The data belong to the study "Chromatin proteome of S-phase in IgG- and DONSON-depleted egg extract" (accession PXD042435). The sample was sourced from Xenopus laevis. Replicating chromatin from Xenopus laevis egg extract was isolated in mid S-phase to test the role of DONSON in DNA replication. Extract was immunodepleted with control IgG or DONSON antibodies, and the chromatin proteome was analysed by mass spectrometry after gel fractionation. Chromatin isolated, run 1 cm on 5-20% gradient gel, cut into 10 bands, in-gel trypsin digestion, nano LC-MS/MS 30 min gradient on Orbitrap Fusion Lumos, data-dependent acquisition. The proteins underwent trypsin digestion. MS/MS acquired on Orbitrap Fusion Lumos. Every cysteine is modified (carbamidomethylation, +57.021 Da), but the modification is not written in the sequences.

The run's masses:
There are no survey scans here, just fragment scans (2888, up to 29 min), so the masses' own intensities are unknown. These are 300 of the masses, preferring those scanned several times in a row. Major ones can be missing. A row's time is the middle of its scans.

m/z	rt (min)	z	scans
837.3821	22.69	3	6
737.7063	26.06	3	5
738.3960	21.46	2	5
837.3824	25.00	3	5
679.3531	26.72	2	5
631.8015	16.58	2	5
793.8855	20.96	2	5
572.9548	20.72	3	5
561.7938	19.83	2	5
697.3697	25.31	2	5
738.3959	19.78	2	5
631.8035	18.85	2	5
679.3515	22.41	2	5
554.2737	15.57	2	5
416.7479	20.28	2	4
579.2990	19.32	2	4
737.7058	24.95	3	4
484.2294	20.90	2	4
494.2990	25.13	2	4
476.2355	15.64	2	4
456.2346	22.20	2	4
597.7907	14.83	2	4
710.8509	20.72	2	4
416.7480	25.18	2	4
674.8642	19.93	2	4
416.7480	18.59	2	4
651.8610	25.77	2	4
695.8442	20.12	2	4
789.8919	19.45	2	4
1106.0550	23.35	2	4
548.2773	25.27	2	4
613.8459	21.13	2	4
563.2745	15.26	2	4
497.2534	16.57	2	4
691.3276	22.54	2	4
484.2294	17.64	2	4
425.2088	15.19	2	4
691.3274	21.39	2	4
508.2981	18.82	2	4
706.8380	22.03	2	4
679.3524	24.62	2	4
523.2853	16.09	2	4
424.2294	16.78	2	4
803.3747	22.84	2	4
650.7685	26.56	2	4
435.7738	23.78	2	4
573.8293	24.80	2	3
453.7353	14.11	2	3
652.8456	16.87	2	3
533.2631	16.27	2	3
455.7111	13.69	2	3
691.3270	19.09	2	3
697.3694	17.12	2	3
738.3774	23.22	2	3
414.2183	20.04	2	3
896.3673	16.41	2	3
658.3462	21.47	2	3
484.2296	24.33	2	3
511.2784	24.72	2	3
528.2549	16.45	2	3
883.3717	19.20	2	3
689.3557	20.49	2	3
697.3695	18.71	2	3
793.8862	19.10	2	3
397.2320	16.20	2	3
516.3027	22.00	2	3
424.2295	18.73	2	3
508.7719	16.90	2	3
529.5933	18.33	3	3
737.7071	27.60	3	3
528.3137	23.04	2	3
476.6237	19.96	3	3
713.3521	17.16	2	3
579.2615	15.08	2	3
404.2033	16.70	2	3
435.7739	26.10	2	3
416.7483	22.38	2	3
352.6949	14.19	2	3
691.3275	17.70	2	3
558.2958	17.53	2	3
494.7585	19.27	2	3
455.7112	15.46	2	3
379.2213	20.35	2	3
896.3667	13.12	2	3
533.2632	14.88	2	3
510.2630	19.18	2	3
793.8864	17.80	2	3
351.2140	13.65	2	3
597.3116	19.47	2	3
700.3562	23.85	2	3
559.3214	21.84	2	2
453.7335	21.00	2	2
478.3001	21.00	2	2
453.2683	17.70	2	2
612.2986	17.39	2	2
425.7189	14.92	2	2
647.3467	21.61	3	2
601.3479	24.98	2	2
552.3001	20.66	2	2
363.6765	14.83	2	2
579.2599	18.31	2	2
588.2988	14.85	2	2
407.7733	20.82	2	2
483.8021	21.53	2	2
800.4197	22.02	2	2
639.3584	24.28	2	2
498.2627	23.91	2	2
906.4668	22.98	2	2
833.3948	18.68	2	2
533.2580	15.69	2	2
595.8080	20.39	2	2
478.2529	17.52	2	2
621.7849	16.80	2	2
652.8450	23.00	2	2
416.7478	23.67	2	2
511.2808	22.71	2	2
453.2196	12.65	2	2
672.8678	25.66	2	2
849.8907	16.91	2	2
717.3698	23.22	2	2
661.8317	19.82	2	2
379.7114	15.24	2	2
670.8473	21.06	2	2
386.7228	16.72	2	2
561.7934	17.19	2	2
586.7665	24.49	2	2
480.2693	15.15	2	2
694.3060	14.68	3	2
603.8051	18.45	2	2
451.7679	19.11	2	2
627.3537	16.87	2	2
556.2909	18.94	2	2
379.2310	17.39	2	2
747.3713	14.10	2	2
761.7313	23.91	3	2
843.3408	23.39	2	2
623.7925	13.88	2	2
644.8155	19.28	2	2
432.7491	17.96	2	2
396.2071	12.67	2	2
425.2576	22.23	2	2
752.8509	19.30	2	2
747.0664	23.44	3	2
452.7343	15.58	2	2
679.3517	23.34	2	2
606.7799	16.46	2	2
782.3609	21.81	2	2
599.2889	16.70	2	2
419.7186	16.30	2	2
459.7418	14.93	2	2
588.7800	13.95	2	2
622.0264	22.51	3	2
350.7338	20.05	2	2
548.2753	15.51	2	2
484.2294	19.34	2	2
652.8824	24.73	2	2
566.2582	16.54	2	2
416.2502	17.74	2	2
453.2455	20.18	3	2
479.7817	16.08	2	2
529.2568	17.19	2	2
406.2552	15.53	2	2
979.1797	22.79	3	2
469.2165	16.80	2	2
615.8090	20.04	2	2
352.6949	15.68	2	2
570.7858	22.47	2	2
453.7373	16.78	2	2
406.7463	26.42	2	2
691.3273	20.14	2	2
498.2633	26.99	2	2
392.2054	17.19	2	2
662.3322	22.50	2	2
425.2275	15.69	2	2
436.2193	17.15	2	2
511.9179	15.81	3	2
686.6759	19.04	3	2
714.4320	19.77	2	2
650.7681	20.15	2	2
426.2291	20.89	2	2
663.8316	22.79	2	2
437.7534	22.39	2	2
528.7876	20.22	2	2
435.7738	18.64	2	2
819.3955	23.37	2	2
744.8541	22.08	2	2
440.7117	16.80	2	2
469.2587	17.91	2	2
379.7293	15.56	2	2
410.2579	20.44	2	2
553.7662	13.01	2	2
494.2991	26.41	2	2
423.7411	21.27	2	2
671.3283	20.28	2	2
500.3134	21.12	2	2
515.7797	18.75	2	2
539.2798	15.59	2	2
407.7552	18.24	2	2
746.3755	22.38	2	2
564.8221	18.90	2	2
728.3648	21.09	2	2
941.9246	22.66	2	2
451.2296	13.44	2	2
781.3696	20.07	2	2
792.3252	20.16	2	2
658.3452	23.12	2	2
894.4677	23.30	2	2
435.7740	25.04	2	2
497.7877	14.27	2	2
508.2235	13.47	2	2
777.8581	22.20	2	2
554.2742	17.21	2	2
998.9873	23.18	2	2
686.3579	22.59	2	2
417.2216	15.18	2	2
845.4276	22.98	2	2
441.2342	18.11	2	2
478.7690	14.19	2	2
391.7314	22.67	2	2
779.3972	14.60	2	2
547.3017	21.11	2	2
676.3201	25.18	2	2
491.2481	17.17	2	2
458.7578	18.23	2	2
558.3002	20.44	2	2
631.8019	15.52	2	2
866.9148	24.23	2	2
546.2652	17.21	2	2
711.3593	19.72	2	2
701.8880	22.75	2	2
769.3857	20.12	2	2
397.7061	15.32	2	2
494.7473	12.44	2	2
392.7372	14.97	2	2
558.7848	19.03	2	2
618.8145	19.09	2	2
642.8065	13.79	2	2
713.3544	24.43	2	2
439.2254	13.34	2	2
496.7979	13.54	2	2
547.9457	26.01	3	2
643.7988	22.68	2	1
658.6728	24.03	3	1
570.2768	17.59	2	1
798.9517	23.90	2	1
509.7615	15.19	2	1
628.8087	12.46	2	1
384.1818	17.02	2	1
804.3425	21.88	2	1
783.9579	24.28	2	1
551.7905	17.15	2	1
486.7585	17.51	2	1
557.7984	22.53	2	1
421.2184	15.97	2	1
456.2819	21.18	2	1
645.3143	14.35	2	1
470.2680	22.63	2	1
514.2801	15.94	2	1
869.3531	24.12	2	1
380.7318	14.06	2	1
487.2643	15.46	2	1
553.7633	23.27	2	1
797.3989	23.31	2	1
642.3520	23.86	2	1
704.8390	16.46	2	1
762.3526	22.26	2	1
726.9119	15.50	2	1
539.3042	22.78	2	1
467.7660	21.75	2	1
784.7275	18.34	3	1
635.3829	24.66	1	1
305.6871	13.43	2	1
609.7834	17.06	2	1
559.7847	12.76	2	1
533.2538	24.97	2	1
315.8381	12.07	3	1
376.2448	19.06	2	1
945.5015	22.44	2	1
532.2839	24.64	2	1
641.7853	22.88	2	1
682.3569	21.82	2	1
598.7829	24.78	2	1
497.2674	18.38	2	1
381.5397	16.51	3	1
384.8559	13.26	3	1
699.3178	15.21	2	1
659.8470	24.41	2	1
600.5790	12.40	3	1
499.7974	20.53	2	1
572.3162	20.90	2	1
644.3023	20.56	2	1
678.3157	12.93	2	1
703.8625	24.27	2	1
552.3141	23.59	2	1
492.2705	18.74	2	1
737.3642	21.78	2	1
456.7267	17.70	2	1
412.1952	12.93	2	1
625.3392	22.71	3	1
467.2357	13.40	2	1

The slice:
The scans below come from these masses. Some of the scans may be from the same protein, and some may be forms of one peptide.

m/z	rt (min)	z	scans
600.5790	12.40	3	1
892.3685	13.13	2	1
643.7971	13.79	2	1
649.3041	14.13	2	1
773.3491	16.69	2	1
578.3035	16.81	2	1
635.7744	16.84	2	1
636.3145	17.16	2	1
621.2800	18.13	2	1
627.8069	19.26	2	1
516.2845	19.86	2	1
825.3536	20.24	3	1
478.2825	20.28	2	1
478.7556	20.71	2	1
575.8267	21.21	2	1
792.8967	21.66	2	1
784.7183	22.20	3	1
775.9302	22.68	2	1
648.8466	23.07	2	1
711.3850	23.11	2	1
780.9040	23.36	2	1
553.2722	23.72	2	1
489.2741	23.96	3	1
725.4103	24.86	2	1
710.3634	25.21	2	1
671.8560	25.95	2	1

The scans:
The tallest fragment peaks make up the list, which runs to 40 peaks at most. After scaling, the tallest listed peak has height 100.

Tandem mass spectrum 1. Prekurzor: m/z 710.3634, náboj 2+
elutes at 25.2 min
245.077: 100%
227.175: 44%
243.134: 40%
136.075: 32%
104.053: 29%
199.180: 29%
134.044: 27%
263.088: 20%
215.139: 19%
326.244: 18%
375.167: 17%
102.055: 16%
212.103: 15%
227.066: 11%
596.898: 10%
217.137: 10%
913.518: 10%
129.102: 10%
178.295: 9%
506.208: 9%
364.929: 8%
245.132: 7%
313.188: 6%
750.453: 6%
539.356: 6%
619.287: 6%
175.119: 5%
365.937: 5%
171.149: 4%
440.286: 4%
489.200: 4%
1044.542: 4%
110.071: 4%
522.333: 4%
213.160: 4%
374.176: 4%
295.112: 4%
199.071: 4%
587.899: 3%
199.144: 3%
Ion assignments: 245.08 y2-H2O | 227.18 b2 | 243.13 LE internal | 136.08 imm. Y | 104.05 imm. M | 199.18 a2 | 134.04 y1 | 263.09 y2 | 215.14 LE-CO internal | 326.24 b3 | 375.17 PNY internal | 102.06 imm. E | 212.10 NP internal | 217.14 ML-CO internal | 913.52 b8 | 506.21 PNYM internal | 245.13 ML internal | 313.19 VVN internal | 750.45 b7 | 539.36 b5 | 619.29 PNYML internal | 171.15 VV-CO internal | 489.20 y4-H2O | 522.33 b5-NH3 | 213.16 LV internal | 374.18 MLE internal | 295.11 YM internal | 199.14 VV internal
Match: ILVVNPNYMLED - 0.99
From: Maternal DNA replication licensing factor mcm6 (mmcm6, Q5FWY4)

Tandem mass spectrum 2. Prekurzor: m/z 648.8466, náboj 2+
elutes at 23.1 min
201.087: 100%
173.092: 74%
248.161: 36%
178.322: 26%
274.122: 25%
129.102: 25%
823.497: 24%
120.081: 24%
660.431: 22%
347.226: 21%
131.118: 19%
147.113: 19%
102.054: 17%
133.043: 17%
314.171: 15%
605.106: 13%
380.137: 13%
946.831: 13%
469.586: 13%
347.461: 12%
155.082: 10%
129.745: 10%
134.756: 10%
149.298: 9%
Ion assignments: 201.09 b2 | 173.09 a2 | 248.16 y2 | 274.12 LC internal | 129.10 y1-H2O | 823.50 y7 | 660.43 y6 | 347.23 y3 | 147.11 y1 | 102.05 imm. E | 133.04 imm. C(cam) | 314.17 b3
Match: AELCYLTVVTK - 0.99
From: Zinc fingers and homeoboxes 3 S homeolog isoform X1 (zhx3.S, A0A8J0TYS6)

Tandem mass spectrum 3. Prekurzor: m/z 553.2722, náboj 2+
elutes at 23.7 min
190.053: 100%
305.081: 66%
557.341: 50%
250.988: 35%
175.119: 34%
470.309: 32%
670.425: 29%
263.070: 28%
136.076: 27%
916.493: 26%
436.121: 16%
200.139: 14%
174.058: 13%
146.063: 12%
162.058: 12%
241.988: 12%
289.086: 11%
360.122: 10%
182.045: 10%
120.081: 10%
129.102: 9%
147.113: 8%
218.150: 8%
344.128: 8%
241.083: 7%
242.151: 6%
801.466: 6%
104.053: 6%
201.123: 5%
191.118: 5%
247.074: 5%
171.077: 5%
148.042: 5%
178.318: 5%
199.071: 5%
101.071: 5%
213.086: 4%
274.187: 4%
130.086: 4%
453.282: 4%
Ion assignments: 190.05 b1 | 305.08 b2 | 557.34 y5 | 175.12 y1 | 470.31 y4 | 670.43 y6 | 916.49 y8 | 436.12 b3 | 162.06 a1 | 241.08 b2-CH4SO | 801.47 y7 | 104.05 imm. M | 201.12 LS internal | 247.07 DM internal | 274.19 y2 | 453.28 y4-NH3
Match: [+42.0106]-M[+15.9949]DMLSPVVR - 0.99
From: Nuclear pore complex protein (nup107.S, A0A8J0UTW4)

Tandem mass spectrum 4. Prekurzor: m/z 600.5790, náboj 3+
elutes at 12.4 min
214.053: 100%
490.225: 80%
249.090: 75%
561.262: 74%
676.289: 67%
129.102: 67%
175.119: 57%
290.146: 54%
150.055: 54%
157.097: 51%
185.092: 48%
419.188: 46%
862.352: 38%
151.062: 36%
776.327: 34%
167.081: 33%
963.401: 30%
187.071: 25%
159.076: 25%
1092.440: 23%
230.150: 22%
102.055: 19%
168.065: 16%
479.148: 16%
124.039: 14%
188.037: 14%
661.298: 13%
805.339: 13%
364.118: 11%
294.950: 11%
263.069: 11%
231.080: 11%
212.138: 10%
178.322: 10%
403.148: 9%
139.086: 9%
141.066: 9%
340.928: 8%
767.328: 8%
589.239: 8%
Ion assignments: 490.23 y4 | 249.09 b2 | 561.26 y5 | 676.29 y6 | 175.12 y1 | 290.15 y2 | 185.09 b2-CH4SO | 419.19 y3 | 862.35 y8 | 776.33 y14²⁺ | 963.40 y9 | 187.07 GE internal | 159.08 TG internal | 1092.44 y10 | 230.15 TK internal | 102.06 imm. E | 479.15 b4 | 661.30 y12²⁺ | 805.34 y7 | 364.12 b3 | 263.07 M[+15.9949]D internal | 231.08 b2-H2O | 212.14 TK-H2O internal | 403.15 TGED internal | 141.07 TG-H2O internal
Match: TM[+15.9949]DDTKETGEDAAEDR - 0.99
From: Maternal DNA replication licensing factor mcm6 (mmcm6, Q5FWY4)

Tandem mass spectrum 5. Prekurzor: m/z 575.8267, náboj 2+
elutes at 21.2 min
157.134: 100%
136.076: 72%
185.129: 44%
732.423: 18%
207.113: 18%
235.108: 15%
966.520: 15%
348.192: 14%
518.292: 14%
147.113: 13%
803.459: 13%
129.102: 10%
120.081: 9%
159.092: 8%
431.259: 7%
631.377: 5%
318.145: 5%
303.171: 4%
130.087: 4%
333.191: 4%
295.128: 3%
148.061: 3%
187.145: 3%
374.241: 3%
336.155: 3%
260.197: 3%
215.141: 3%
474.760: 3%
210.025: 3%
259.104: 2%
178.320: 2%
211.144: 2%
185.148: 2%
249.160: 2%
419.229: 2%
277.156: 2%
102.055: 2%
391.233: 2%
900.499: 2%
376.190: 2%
Ion assignments: 157.13 a2 | 136.08 imm. Y | 185.13 b2 | 732.42 y7 | 207.11 YA-CO internal | 235.11 YA internal | 966.52 y9 | 348.19 b3 | 518.29 y5 | 147.11 y1 | 803.46 y8 | 129.10 y1-H2O | 431.26 y4 | 631.38 y6 | 318.15 YAT-H2O internal | 130.09 y1-NH3 | 187.15 TL-CO internal | 374.24 y3 | 336.16 YAT internal | 260.20 y2 | 215.14 TL internal | 474.76 y9-H2O²⁺ | 259.10 SGN internal | 249.16 IY-CO internal | 419.23 b4 | 277.16 IY internal | 391.23 a4
Match: AIYATLSGNLK - 0.99
From: Nuclear pore complex protein (nup107.S, A0A8J0UTW4)

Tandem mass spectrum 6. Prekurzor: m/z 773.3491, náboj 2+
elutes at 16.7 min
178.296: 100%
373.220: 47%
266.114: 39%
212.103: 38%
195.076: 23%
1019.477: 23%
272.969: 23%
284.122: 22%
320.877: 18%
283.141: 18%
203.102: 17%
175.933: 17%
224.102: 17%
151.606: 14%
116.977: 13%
Ion assignments: 373.22 y3 | 266.11 b3-NH3 | 212.10 b2 | 195.08 b2-NH3 | 1019.48 y9 | 284.12 PAD internal | 283.14 b3
Match: NPADESWSNATPTR - 0.90
From: Nuclear pore complex protein (nup107.S, A0A8J0UTW4)

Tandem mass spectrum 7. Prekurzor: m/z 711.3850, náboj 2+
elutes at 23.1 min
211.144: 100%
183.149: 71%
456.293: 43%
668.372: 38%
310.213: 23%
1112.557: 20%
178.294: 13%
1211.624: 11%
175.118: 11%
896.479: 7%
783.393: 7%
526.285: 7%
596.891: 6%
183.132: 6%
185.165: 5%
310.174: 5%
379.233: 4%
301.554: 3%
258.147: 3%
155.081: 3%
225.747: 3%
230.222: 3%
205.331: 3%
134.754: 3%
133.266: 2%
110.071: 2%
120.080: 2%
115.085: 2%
Ion assignments: 211.14 b2 | 183.15 a2 | 456.29 y4 | 668.37 y6 | 310.21 b3 | 1112.56 y10 | 1211.62 y11 | 175.12 y1 | 896.48 y8 | 783.39 y7 | 526.29 b5 | 379.23 b4-H2O
Match: PLVSELDPDAPIR - 0.99
From: Nuclear pore complex protein (nup107.S, A0A8J0UTW4)

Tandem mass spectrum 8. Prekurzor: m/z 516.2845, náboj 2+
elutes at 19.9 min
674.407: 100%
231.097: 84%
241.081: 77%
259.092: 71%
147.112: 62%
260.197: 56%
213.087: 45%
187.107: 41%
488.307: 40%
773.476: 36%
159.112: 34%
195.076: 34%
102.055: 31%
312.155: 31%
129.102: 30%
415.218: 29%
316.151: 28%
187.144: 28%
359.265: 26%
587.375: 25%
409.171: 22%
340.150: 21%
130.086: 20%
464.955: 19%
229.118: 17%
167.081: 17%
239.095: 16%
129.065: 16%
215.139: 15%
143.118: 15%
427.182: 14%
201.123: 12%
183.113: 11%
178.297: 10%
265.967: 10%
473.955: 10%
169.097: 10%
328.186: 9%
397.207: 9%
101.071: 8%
Ion assignments: 674.41 y6 | 231.10 a2 | 241.08 b2-H2O | 259.09 b2 | 147.11 y1 | 260.20 y2 | 187.11 VS internal | 488.31 y4 | 773.48 y7 | 159.11 VS-CO internal | 102.06 a1 | 129.10 y1-H2O | 415.22 EVSV internal | 316.15 EVS internal | 359.27 y3 | 587.38 y5 | 340.15 b3-H2O | 130.09 y1-NH3 | 229.12 EV internal | 427.18 b4-H2O | 201.12 EV-CO internal | 169.10 VS-H2O internal | 328.19 VEV internal
Match: EEVSVEVLK - 0.99
From: Nuclear pore complex protein (nup107.S, A0A8J0UTW4)

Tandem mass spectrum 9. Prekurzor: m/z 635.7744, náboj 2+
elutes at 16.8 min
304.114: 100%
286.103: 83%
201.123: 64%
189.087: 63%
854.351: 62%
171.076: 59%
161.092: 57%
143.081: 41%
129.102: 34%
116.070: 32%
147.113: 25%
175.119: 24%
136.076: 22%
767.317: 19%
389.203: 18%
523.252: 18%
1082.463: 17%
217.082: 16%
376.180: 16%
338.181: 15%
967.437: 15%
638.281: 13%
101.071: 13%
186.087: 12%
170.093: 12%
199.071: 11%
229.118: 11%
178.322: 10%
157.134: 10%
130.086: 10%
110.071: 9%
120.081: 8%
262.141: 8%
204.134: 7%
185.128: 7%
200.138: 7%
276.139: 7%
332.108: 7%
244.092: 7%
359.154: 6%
Ion assignments: 304.11 b3 | 286.10 b3-H2O | 201.12 IS internal | 189.09 b2 | 854.35 y7 | 171.08 b2-H2O | 161.09 a2 | 129.10 y1-H2O | 147.11 y1 | 767.32 y6 | 523.25 y4 | 1082.46 y9 | 217.08 TD internal | 376.18 y3 | 967.44 y8 | 638.28 y5 | 199.07 TD-H2O internal | 229.12 DI internal | 130.09 y1-NH3 | 120.08 imm. F | 262.14 y2 | 332.11 SED internal | 359.15 y3-NH3
Match: STDISEDFNDK - 0.99
From: a variant or close relative of Zinc fingers and homeoboxes 3 S homeolog isoform X1 (zhx3.S, A0A8J0TYS6)

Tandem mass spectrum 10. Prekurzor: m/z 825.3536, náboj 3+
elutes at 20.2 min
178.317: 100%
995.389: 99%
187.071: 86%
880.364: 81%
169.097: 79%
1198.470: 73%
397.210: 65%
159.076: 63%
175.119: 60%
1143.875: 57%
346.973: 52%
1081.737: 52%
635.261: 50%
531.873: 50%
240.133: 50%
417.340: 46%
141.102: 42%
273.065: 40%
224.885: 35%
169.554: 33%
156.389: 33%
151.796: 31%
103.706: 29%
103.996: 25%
Ion assignments: 995.39 y9 | 187.07 b2 | 880.36 y8 | 397.21 PALD internal | 159.08 a2 | 175.12 y1 | 635.26 y5 | 240.13 APA internal
Match: DAGEFAHHDFAPALDSGTSEEDR - 0.90
From: Nuclear pore complex protein (nup107.S, A0A8J0UTW4)

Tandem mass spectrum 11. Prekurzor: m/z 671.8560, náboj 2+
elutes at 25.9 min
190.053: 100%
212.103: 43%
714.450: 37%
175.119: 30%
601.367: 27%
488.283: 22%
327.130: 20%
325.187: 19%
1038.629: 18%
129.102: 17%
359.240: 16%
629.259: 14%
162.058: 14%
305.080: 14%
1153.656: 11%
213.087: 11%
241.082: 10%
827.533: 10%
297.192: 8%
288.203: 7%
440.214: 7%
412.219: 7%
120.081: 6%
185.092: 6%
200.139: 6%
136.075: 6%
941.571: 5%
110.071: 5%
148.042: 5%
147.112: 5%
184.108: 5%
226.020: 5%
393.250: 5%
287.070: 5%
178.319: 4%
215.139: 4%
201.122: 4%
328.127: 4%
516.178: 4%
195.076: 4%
Ion assignments: 190.05 b1 | 212.10 PN internal | 714.45 y6 | 175.12 y1 | 601.37 y5 | 488.28 y4 | 327.13 DPN internal | 325.19 PNI internal | 1038.63 y9 | 359.24 y3 | 629.26 b5 | 162.06 a1 | 305.08 b2 | 1153.66 y10 | 213.09 DP internal | 241.08 b2-CH4SO | 827.53 y7 | 288.20 y2 | 440.21 DPNI internal | 185.09 DP-CO internal | 941.57 y8 | 184.11 PN-CO internal | 287.07 b2-H2O | 516.18 b4
Match: [+42.0106]-M[+15.9949]DPNILIEALR - 0.99
From: Importin 7 L homeolog (ipo7.L, O42480)

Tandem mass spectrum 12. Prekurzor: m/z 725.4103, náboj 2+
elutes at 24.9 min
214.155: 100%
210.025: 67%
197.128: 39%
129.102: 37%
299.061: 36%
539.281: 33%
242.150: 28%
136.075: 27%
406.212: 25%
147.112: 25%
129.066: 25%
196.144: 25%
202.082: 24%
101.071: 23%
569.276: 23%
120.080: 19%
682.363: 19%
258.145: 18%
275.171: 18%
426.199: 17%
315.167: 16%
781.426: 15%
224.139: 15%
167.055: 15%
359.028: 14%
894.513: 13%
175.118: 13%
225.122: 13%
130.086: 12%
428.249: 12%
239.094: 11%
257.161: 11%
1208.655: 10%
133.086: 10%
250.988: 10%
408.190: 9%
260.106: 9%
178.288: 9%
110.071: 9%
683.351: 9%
Ion assignments: 214.16 a2 | 129.10 y1-H2O | 539.28 b5-NH3 | 242.15 b2 | 136.08 imm. Y | 406.21 y3 | 147.11 y1 | 202.08 SN internal | 101.07 a1 | 569.28 y4 | 682.36 y5 | 258.15 y2-NH3 | 275.17 y2 | 426.20 b4-NH3 | 315.17 ISN internal | 781.43 y6 | 224.14 b2-H2O | 894.51 y7 | 225.12 b2-NH3 | 130.09 y1-NH3 | 428.25 ISNL internal | 257.16 y2-H2O | 1208.66 y10 | 260.11 MQ internal
Match: QISNLLVLYMQK - 0.99
From: Maternal DNA replication licensing factor mcm6 (mmcm6, Q5FWY4)

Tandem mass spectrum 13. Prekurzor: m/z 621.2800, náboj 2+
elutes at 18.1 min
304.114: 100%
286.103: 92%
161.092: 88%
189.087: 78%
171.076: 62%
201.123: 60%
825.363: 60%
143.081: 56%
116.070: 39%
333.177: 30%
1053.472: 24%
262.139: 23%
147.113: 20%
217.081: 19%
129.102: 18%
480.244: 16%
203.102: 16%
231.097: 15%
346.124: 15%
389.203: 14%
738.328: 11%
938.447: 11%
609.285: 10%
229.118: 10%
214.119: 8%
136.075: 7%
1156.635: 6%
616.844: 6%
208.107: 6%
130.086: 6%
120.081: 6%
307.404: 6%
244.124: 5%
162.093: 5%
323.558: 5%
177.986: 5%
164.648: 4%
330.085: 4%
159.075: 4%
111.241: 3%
Ion assignments: 304.11 b3 | 286.10 b3-H2O | 161.09 a2 | 189.09 b2 | 171.08 b2-H2O | 201.12 IS internal | 825.36 y7 | 333.18 y3 | 1053.47 y9 | 262.14 y2 | 147.11 y1 | 217.08 TD internal | 129.10 y1-H2O | 480.24 y4 | 346.12 SEE internal | 738.33 y6 | 938.45 y8 | 609.29 y5 | 229.12 DI internal | 130.09 y1-NH3 | 120.08 imm. F | 162.09 a2 13C
Match: STDISEEFADK - 0.99
From: Zinc fingers and homeoboxes 3 S homeolog isoform X1 (zhx3.S, A0A8J0TYS6)

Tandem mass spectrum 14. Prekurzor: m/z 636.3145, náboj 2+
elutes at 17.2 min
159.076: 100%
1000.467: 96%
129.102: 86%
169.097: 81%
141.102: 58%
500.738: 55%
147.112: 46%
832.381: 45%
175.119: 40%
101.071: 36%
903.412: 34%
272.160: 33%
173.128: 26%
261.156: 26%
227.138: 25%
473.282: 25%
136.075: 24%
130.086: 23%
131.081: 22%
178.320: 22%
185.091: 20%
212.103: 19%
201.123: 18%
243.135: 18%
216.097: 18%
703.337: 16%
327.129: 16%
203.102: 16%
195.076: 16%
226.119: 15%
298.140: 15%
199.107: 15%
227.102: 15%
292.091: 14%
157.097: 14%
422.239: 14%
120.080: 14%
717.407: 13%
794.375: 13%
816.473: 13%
Ion assignments: 159.08 b2 | 1000.47 y9 | 500.74 y9²⁺ | 832.38 y7 | 175.12 y1 | 903.41 y8 | 272.16 b3 | 473.28 y4 | 131.08 a2 | 703.34 y6 | 298.14 PAE internal | 422.24 b5-H2O
Match: SALPAEDDNAIR - 0.99
From: Nuclear pore complex protein (nup107.S, A0A8J0UTW4)

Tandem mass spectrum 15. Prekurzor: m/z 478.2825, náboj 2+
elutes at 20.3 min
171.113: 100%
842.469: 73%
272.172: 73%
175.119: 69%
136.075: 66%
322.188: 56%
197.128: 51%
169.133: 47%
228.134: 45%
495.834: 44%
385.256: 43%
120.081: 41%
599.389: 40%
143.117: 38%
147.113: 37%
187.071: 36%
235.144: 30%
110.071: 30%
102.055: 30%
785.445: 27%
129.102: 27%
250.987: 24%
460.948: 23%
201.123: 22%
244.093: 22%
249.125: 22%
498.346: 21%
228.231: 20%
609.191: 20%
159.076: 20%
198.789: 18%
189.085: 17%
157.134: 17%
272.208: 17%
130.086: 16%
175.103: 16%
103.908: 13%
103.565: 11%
Ion assignments: 171.11 b2 | 842.47 y8 | 272.17 y2 | 175.12 y1 | 228.13 b3 | 385.26 y3 | 599.39 y5 | 143.12 a2 | 187.07 GE internal | 102.06 imm. E | 785.45 y7 | 244.09 GGE internal | 498.35 y4 | 159.08 GE-CO internal
Match: LGGETLLPR - 0.50 or IGGETLLPR - 0.50
These differ only by I and L, which have the same mass.
From: Protein MCM10 homolog (mcm10, Q5EAW4)

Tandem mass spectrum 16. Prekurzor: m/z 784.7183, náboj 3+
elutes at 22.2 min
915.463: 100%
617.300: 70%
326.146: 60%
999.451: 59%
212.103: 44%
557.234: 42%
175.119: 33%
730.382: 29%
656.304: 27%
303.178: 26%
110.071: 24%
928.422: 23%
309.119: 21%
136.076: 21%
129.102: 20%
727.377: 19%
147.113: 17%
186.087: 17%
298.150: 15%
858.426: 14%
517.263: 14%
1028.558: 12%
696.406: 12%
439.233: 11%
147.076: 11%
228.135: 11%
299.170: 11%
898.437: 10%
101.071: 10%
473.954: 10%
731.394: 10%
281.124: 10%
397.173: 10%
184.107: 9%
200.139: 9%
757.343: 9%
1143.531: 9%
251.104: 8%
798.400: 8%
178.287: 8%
Ion assignments: 915.46 y8 | 617.30 y5 | 326.15 PNN internal | 999.45 b10 | 212.10 PN internal | 557.23 b4 | 175.12 y1 | 730.38 y6 | 656.30 b5 | 303.18 y2 | 110.07 imm. H | 928.42 b9 | 136.08 imm. Y | 186.09 GQ internal | 1028.56 y9 | 439.23 PNNI internal | 228.14 NI internal | 299.17 IGQ internal | 898.44 y8-NH3 | 101.07 imm. Q | 184.11 PN-CO internal | 200.14 NI-CO internal | 757.34 b6 | 798.40 y16²⁺
Match: [+42.0106]-VDYHVTGGGAPNNIGQLGQEQR - 0.99
From: Actinin alpha 4 S homeolog isoform X2 (actn4.S, A0A8J1LN98)

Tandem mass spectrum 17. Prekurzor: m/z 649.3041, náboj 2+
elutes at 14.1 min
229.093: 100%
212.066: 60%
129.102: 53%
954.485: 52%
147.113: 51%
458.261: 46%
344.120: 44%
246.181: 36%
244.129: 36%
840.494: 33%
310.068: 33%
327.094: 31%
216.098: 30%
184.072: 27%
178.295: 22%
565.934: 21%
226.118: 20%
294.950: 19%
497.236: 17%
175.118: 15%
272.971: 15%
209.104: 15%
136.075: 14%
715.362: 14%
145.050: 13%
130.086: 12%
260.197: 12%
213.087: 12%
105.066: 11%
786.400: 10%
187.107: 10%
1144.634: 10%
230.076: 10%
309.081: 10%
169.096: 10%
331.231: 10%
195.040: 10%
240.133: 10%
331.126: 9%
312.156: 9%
Ion assignments: 229.09 b2 | 212.07 b2-NH3 | 129.10 y1-H2O | 954.49 y9 | 147.11 y1 | 458.26 y4 | 344.12 b3 | 246.18 y2 | 327.09 b3-NH3 | 497.24 PAAQE internal | 715.36 y6 | 130.09 y1-NH3 | 213.09 DP internal | 786.40 y7 | 230.08 ND internal | 169.10 PA internal | 240.13 PAA internal | 312.16 PDV internal
Match: NNDPAAQEPDVK - 0.99
From: Zinc finger and BTB domain-containing protein 10 (zbtb10.L, A0A974HGC6)

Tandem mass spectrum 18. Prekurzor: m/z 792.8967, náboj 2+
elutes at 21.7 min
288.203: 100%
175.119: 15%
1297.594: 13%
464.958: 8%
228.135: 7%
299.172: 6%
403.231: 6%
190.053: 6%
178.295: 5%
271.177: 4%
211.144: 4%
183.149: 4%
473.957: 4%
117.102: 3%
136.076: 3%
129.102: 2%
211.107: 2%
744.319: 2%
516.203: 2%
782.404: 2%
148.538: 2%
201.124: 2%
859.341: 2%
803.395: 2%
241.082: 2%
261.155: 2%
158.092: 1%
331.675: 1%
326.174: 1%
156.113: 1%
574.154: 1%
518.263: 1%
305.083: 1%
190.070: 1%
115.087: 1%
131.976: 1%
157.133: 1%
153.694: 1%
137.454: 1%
Ion assignments: 288.20 y2 | 175.12 y1 | 1297.59 b11 | 403.23 y3 | 271.18 y2-NH3 | 211.14 b2 | 183.15 a2 | 516.20 DRED internal | 803.40 y6 | 158.09 y1-NH3 | 326.17 PLD internal | 518.26 y4
Match: LPLDDLDREDDIR - 0.99
From: Nuclear pore complex protein (nup107.S, A0A8J0UTW4)

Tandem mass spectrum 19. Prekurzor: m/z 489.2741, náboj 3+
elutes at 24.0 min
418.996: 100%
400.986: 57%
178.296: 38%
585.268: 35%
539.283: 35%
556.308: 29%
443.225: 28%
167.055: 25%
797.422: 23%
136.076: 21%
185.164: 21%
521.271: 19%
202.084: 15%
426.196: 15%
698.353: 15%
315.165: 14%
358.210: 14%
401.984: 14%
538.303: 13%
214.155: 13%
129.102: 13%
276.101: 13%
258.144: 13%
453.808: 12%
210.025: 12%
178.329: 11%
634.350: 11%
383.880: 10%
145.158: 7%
Against scan 12, the neutral mass is about 15.99 Da heavier. Moved by the same mass: that scan's y4 to 585.27, y5 to 698.35, y6 to 797.42.
Ion assignments: 585.27 y4 | 539.28 b5-NH3 | 556.31 b5 | 443.23 b4 | 797.42 y6 | 136.08 imm. Y | 521.27 y4-CH4SO | 426.20 b4-NH3 | 698.35 y5 | 315.17 ISN internal | 358.21 y3-CH4SO | 538.30 b5-H2O | 214.16 a2 | 129.10 y1-H2O | 258.14 y2-NH3
Match: QISNLLVLYM[+15.9949]QK - 0.90
From: Maternal DNA replication licensing factor mcm6 (mmcm6, Q5FWY4)

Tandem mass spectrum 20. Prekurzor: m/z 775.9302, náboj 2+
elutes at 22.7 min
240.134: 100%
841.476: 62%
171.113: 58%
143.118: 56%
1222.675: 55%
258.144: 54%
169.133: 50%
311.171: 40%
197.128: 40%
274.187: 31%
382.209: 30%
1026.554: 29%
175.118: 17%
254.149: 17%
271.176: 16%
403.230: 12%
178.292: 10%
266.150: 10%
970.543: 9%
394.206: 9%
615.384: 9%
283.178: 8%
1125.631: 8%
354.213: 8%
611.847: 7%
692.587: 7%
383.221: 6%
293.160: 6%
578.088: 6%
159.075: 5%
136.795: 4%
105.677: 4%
Ion assignments: 240.13 b3-H2O | 841.48 y7 | 171.11 b2 | 143.12 a2 | 1222.68 y11 | 258.14 b3 | 169.13 PV-CO internal | 311.17 b4-H2O | 197.13 PV internal | 274.19 y2 | 382.21 PVGQ internal | 1026.55 y9 | 175.12 y1 | 254.15 PVG internal | 403.23 y3 | 615.38 y5 | 1125.63 y10 | 611.85 y11²⁺ | 159.08 SA internal
Match: GISAPVGQPELVEVR - 0.99
From: A-kinase anchor protein 2 C-terminal domain-containing protein (XELAEV_18019107mg, A0A974DGY5)

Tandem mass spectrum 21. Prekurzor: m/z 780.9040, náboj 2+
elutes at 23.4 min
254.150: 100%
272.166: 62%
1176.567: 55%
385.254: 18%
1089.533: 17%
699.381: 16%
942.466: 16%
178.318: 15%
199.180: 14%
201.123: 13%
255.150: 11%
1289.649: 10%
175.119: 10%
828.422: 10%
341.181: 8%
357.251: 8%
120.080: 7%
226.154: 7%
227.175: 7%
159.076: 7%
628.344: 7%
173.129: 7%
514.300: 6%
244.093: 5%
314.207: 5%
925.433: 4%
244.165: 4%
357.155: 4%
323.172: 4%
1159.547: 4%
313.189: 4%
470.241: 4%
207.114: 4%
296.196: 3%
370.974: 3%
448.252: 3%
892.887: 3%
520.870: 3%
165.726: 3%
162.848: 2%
Ion assignments: 254.15 b3-H2O | 1176.57 b11 | 385.25 y3 | 1089.53 y9 | 699.38 y6 | 942.47 y8 | 199.18 II-CO internal | 201.12 SI internal | 255.15 y2-NH3 | 1289.65 b12 | 175.12 y1 | 828.42 y7 | 120.08 imm. F | 227.18 II internal | 159.08 b2 | 628.34 y5 | 173.13 SI-CO internal | 514.30 y4 | 244.09 NE internal | 314.21 SII internal | 925.43 y8-NH3 | 244.17 a3 | 1159.55 b11-NH3 | 296.20 SII-H2O internal
Match: ASIISFNEANELPR - 0.99
From: Nuclear pore complex protein (nup107.S, A0A8J0UTW4)

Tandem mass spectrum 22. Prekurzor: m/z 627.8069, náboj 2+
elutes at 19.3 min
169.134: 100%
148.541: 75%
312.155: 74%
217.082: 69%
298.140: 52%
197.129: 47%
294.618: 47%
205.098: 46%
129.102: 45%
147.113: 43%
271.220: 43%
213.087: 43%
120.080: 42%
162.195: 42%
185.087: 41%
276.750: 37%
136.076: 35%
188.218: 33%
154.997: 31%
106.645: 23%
Ion assignments: nothing assigned
Match: no peptide assigned

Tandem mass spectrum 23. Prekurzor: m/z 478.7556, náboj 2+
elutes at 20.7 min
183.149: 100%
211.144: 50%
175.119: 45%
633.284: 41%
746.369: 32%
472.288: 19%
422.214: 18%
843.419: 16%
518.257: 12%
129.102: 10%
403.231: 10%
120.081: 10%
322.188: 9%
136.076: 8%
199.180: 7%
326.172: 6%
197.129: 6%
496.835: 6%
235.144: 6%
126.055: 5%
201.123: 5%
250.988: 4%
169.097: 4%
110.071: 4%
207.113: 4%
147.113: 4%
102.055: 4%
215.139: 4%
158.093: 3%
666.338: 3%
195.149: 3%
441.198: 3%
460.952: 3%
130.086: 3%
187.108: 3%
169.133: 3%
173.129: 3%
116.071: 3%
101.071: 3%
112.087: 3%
Ion assignments: 183.15 a2 | 211.14 b2 | 175.12 y1 | 633.28 y5 | 746.37 y6 | 422.21 y7²⁺ | 843.42 y7 | 518.26 y4 | 403.23 y3 | 326.17 PLD internal | 158.09 y1-NH3 | 441.20 PLDD internal | 112.09 imm. R-NH3
Match: LPLDDLDR - 0.99
From: Nuclear pore complex protein (nup107.S, A0A8J0UTW4)

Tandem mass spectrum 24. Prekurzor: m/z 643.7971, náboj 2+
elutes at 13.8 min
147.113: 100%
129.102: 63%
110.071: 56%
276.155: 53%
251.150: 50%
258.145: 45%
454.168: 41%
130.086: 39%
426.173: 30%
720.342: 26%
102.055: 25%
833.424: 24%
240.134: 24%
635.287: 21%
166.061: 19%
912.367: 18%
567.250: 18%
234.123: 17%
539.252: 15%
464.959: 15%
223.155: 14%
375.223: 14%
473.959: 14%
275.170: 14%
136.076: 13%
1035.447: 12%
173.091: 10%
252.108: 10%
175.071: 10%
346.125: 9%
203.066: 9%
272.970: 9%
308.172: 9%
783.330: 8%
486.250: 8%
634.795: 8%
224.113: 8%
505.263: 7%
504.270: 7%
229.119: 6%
Ion assignments: 147.11 y1 | 129.10 y1-H2O | 110.07 imm. H | 276.16 y2 | 251.15 HL internal | 258.15 y2-H2O | 454.17 b4 | 130.09 y1-NH3 | 426.17 a4 | 720.34 y6 | 102.06 imm. E | 833.42 y7 | 635.29 parent-NH3²⁺ | 912.37 b8 | 567.25 b5 | 223.16 HL-CO internal | 375.22 y3 | 252.11 NH internal | 175.07 a2 | 346.13 SEE internal | 203.07 b2 | 783.33 b7 | 486.25 y4-H2O | 634.80 parent-H2O²⁺ | 224.11 NH-CO internal | 504.27 y4 | 229.12 EV internal
Match: DSNHLSEEVEK - 0.99
From: Zinc fingers and homeoboxes 3 S homeolog isoform X1 (zhx3.S, A0A8J0TYS6)

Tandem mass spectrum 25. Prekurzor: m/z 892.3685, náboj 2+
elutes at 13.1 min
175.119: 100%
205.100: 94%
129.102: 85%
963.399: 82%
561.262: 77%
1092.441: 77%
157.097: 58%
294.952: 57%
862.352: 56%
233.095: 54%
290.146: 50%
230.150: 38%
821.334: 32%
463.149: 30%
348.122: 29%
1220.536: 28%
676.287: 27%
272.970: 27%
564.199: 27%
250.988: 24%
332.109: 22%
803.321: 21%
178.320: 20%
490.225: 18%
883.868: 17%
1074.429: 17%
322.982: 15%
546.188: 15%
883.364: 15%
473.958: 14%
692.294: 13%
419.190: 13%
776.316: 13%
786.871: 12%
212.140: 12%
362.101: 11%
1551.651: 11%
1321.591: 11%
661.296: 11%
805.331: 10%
Relative to scan 4, this peptide measures about 15.99 Da lighter. The peaks in common include scan 4's y5, y6, y7, y8, y9, y10, y12²⁺ and y14²⁺. Moved by the same mass: that scan's b2 to 233.10, b3 to 348.12, b4 to 463.15.
Ion assignments: 175.12 y1 | 205.10 a2 | 963.40 y9 | 561.26 y5 | 1092.44 y10 | 862.35 y8 | 233.10 b2 | 290.15 y2 | 230.15 TK internal | 821.33 b7 | 463.15 b4 | 348.12 b3 | 1220.54 y11 | 676.29 y6 | 564.20 b5 | 332.11 DDT internal | 803.32 b7-H2O | 490.23 y4 | 883.87 parent-H2O²⁺ 13C | 1074.43 y10-H2O | 546.19 b5-H2O | 883.36 parent-H2O²⁺ | 692.29 b6 | 419.19 y3 | 776.32 y14²⁺ | 212.14 TK-H2O internal | 362.10 MDD internal | 1551.65 y14 | 1321.59 y12 | 661.30 y12²⁺ | 805.33 y7
Match: TMDDTKETGEDAAEDR - 0.99
From: Maternal DNA replication licensing factor mcm6 (mmcm6, Q5FWY4)

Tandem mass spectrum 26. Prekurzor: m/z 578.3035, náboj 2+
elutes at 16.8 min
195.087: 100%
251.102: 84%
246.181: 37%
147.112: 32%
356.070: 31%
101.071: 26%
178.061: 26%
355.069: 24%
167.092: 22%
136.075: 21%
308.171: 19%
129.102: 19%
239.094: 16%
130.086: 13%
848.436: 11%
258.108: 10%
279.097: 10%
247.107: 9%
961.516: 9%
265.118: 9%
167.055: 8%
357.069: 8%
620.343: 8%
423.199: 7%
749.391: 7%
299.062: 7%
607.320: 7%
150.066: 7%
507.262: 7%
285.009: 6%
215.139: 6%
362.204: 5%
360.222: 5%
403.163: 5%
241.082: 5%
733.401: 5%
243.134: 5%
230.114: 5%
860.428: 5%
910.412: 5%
Ion assignments: 195.09 b2 | 246.18 y2 | 147.11 y1 | 167.09 a2 | 308.17 b3 | 129.10 y1-H2O | 130.09 y1-NH3 | 848.44 y8 | 961.52 y9 | 423.20 b4 | 607.32 b6 | 215.14 LT internal | 733.40 y7 | 910.41 b9
Match: GHLDALTSDVK - 0.99
From: Nuclear pore complex protein (nup107.S, A0A8J0UTW4)

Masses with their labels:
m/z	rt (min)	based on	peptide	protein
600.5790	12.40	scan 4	TM[+15.9949]DDTKETGEDAAEDR	mmcm6
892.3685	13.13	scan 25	TMDDTKETGEDAAEDR	mmcm6
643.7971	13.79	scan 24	DSNHLSEEVEK	zhx3.S
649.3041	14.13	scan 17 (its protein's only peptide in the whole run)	NNDPAAQEPDVK	zbtb10.L (rests on one peptide)
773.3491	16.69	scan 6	NPADESWSNATPTR	nup107.S
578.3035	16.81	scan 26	GHLDALTSDVK	nup107.S
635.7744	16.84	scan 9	STDISEDFNDK	a variant or close relative of zhx3.S
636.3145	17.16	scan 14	SALPAEDDNAIR	nup107.S
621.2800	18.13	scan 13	STDISEEFADK	zhx3.S
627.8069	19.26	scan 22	no label	-
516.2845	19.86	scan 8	EEVSVEVLK	nup107.S
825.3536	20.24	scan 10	DAGEFAHHDFAPALDSGTSEEDR	nup107.S
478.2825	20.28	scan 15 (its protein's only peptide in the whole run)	LGGETLLPR (I or L uncertain)	mcm10 (rests on one peptide)
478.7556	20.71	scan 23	LPLDDLDR	nup107.S
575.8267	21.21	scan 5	AIYATLSGNLK	nup107.S
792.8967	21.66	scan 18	LPLDDLDREDDIR	nup107.S
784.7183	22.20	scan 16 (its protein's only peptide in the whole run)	[+42.0106]-VDYHVTGGGAPNNIGQLGQEQR	actn4.S (rests on one peptide)
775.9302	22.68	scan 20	GISAPVGQPELVEVR	A-kinase anchor protein 2 C-terminal domain-containing protein (A0A974DGY5)
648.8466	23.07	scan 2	AELCYLTVVTK	zhx3.S
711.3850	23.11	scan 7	PLVSELDPDAPIR	nup107.S
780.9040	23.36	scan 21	ASIISFNEANELPR	nup107.S
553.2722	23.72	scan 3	[+42.0106]-M[+15.9949]DMLSPVVR	nup107.S
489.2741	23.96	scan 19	QISNLLVLYM[+15.9949]QK	mmcm6
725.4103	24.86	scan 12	QISNLLVLYMQK	mmcm6
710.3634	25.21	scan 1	ILVVNPNYMLED	mmcm6
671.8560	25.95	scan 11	[+42.0106]-M[+15.9949]DPNILIEALR	ipo7.L

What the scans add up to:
- Scans 1, 4, 12, 19 and 25: 3 peptides of Maternal DNA replication licensing factor mcm6 (mmcm6, Q5FWY4). These scans cover residues 719-730 and 794-821 of its 821 residues.
- Scans 2, 9, 13 and 24: 4 peptides of Zinc fingers and homeoboxes 3 S homeolog isoform X1 (zhx3.S, A0A8J0TYS6) or of its close relatives.
- Scans 3, 5, 6, 7, 8, 10, 14, 18, 21, 23 and 26: 11 peptides of Nuclear pore complex protein (nup107.S, A0A8J0UTW4). These scans cover residues 92-100, 117-130, 400-412, 415-427, 508-518, 549-562, 648-656, 729-751, 816-827 and 886-896 of its 1007 residues.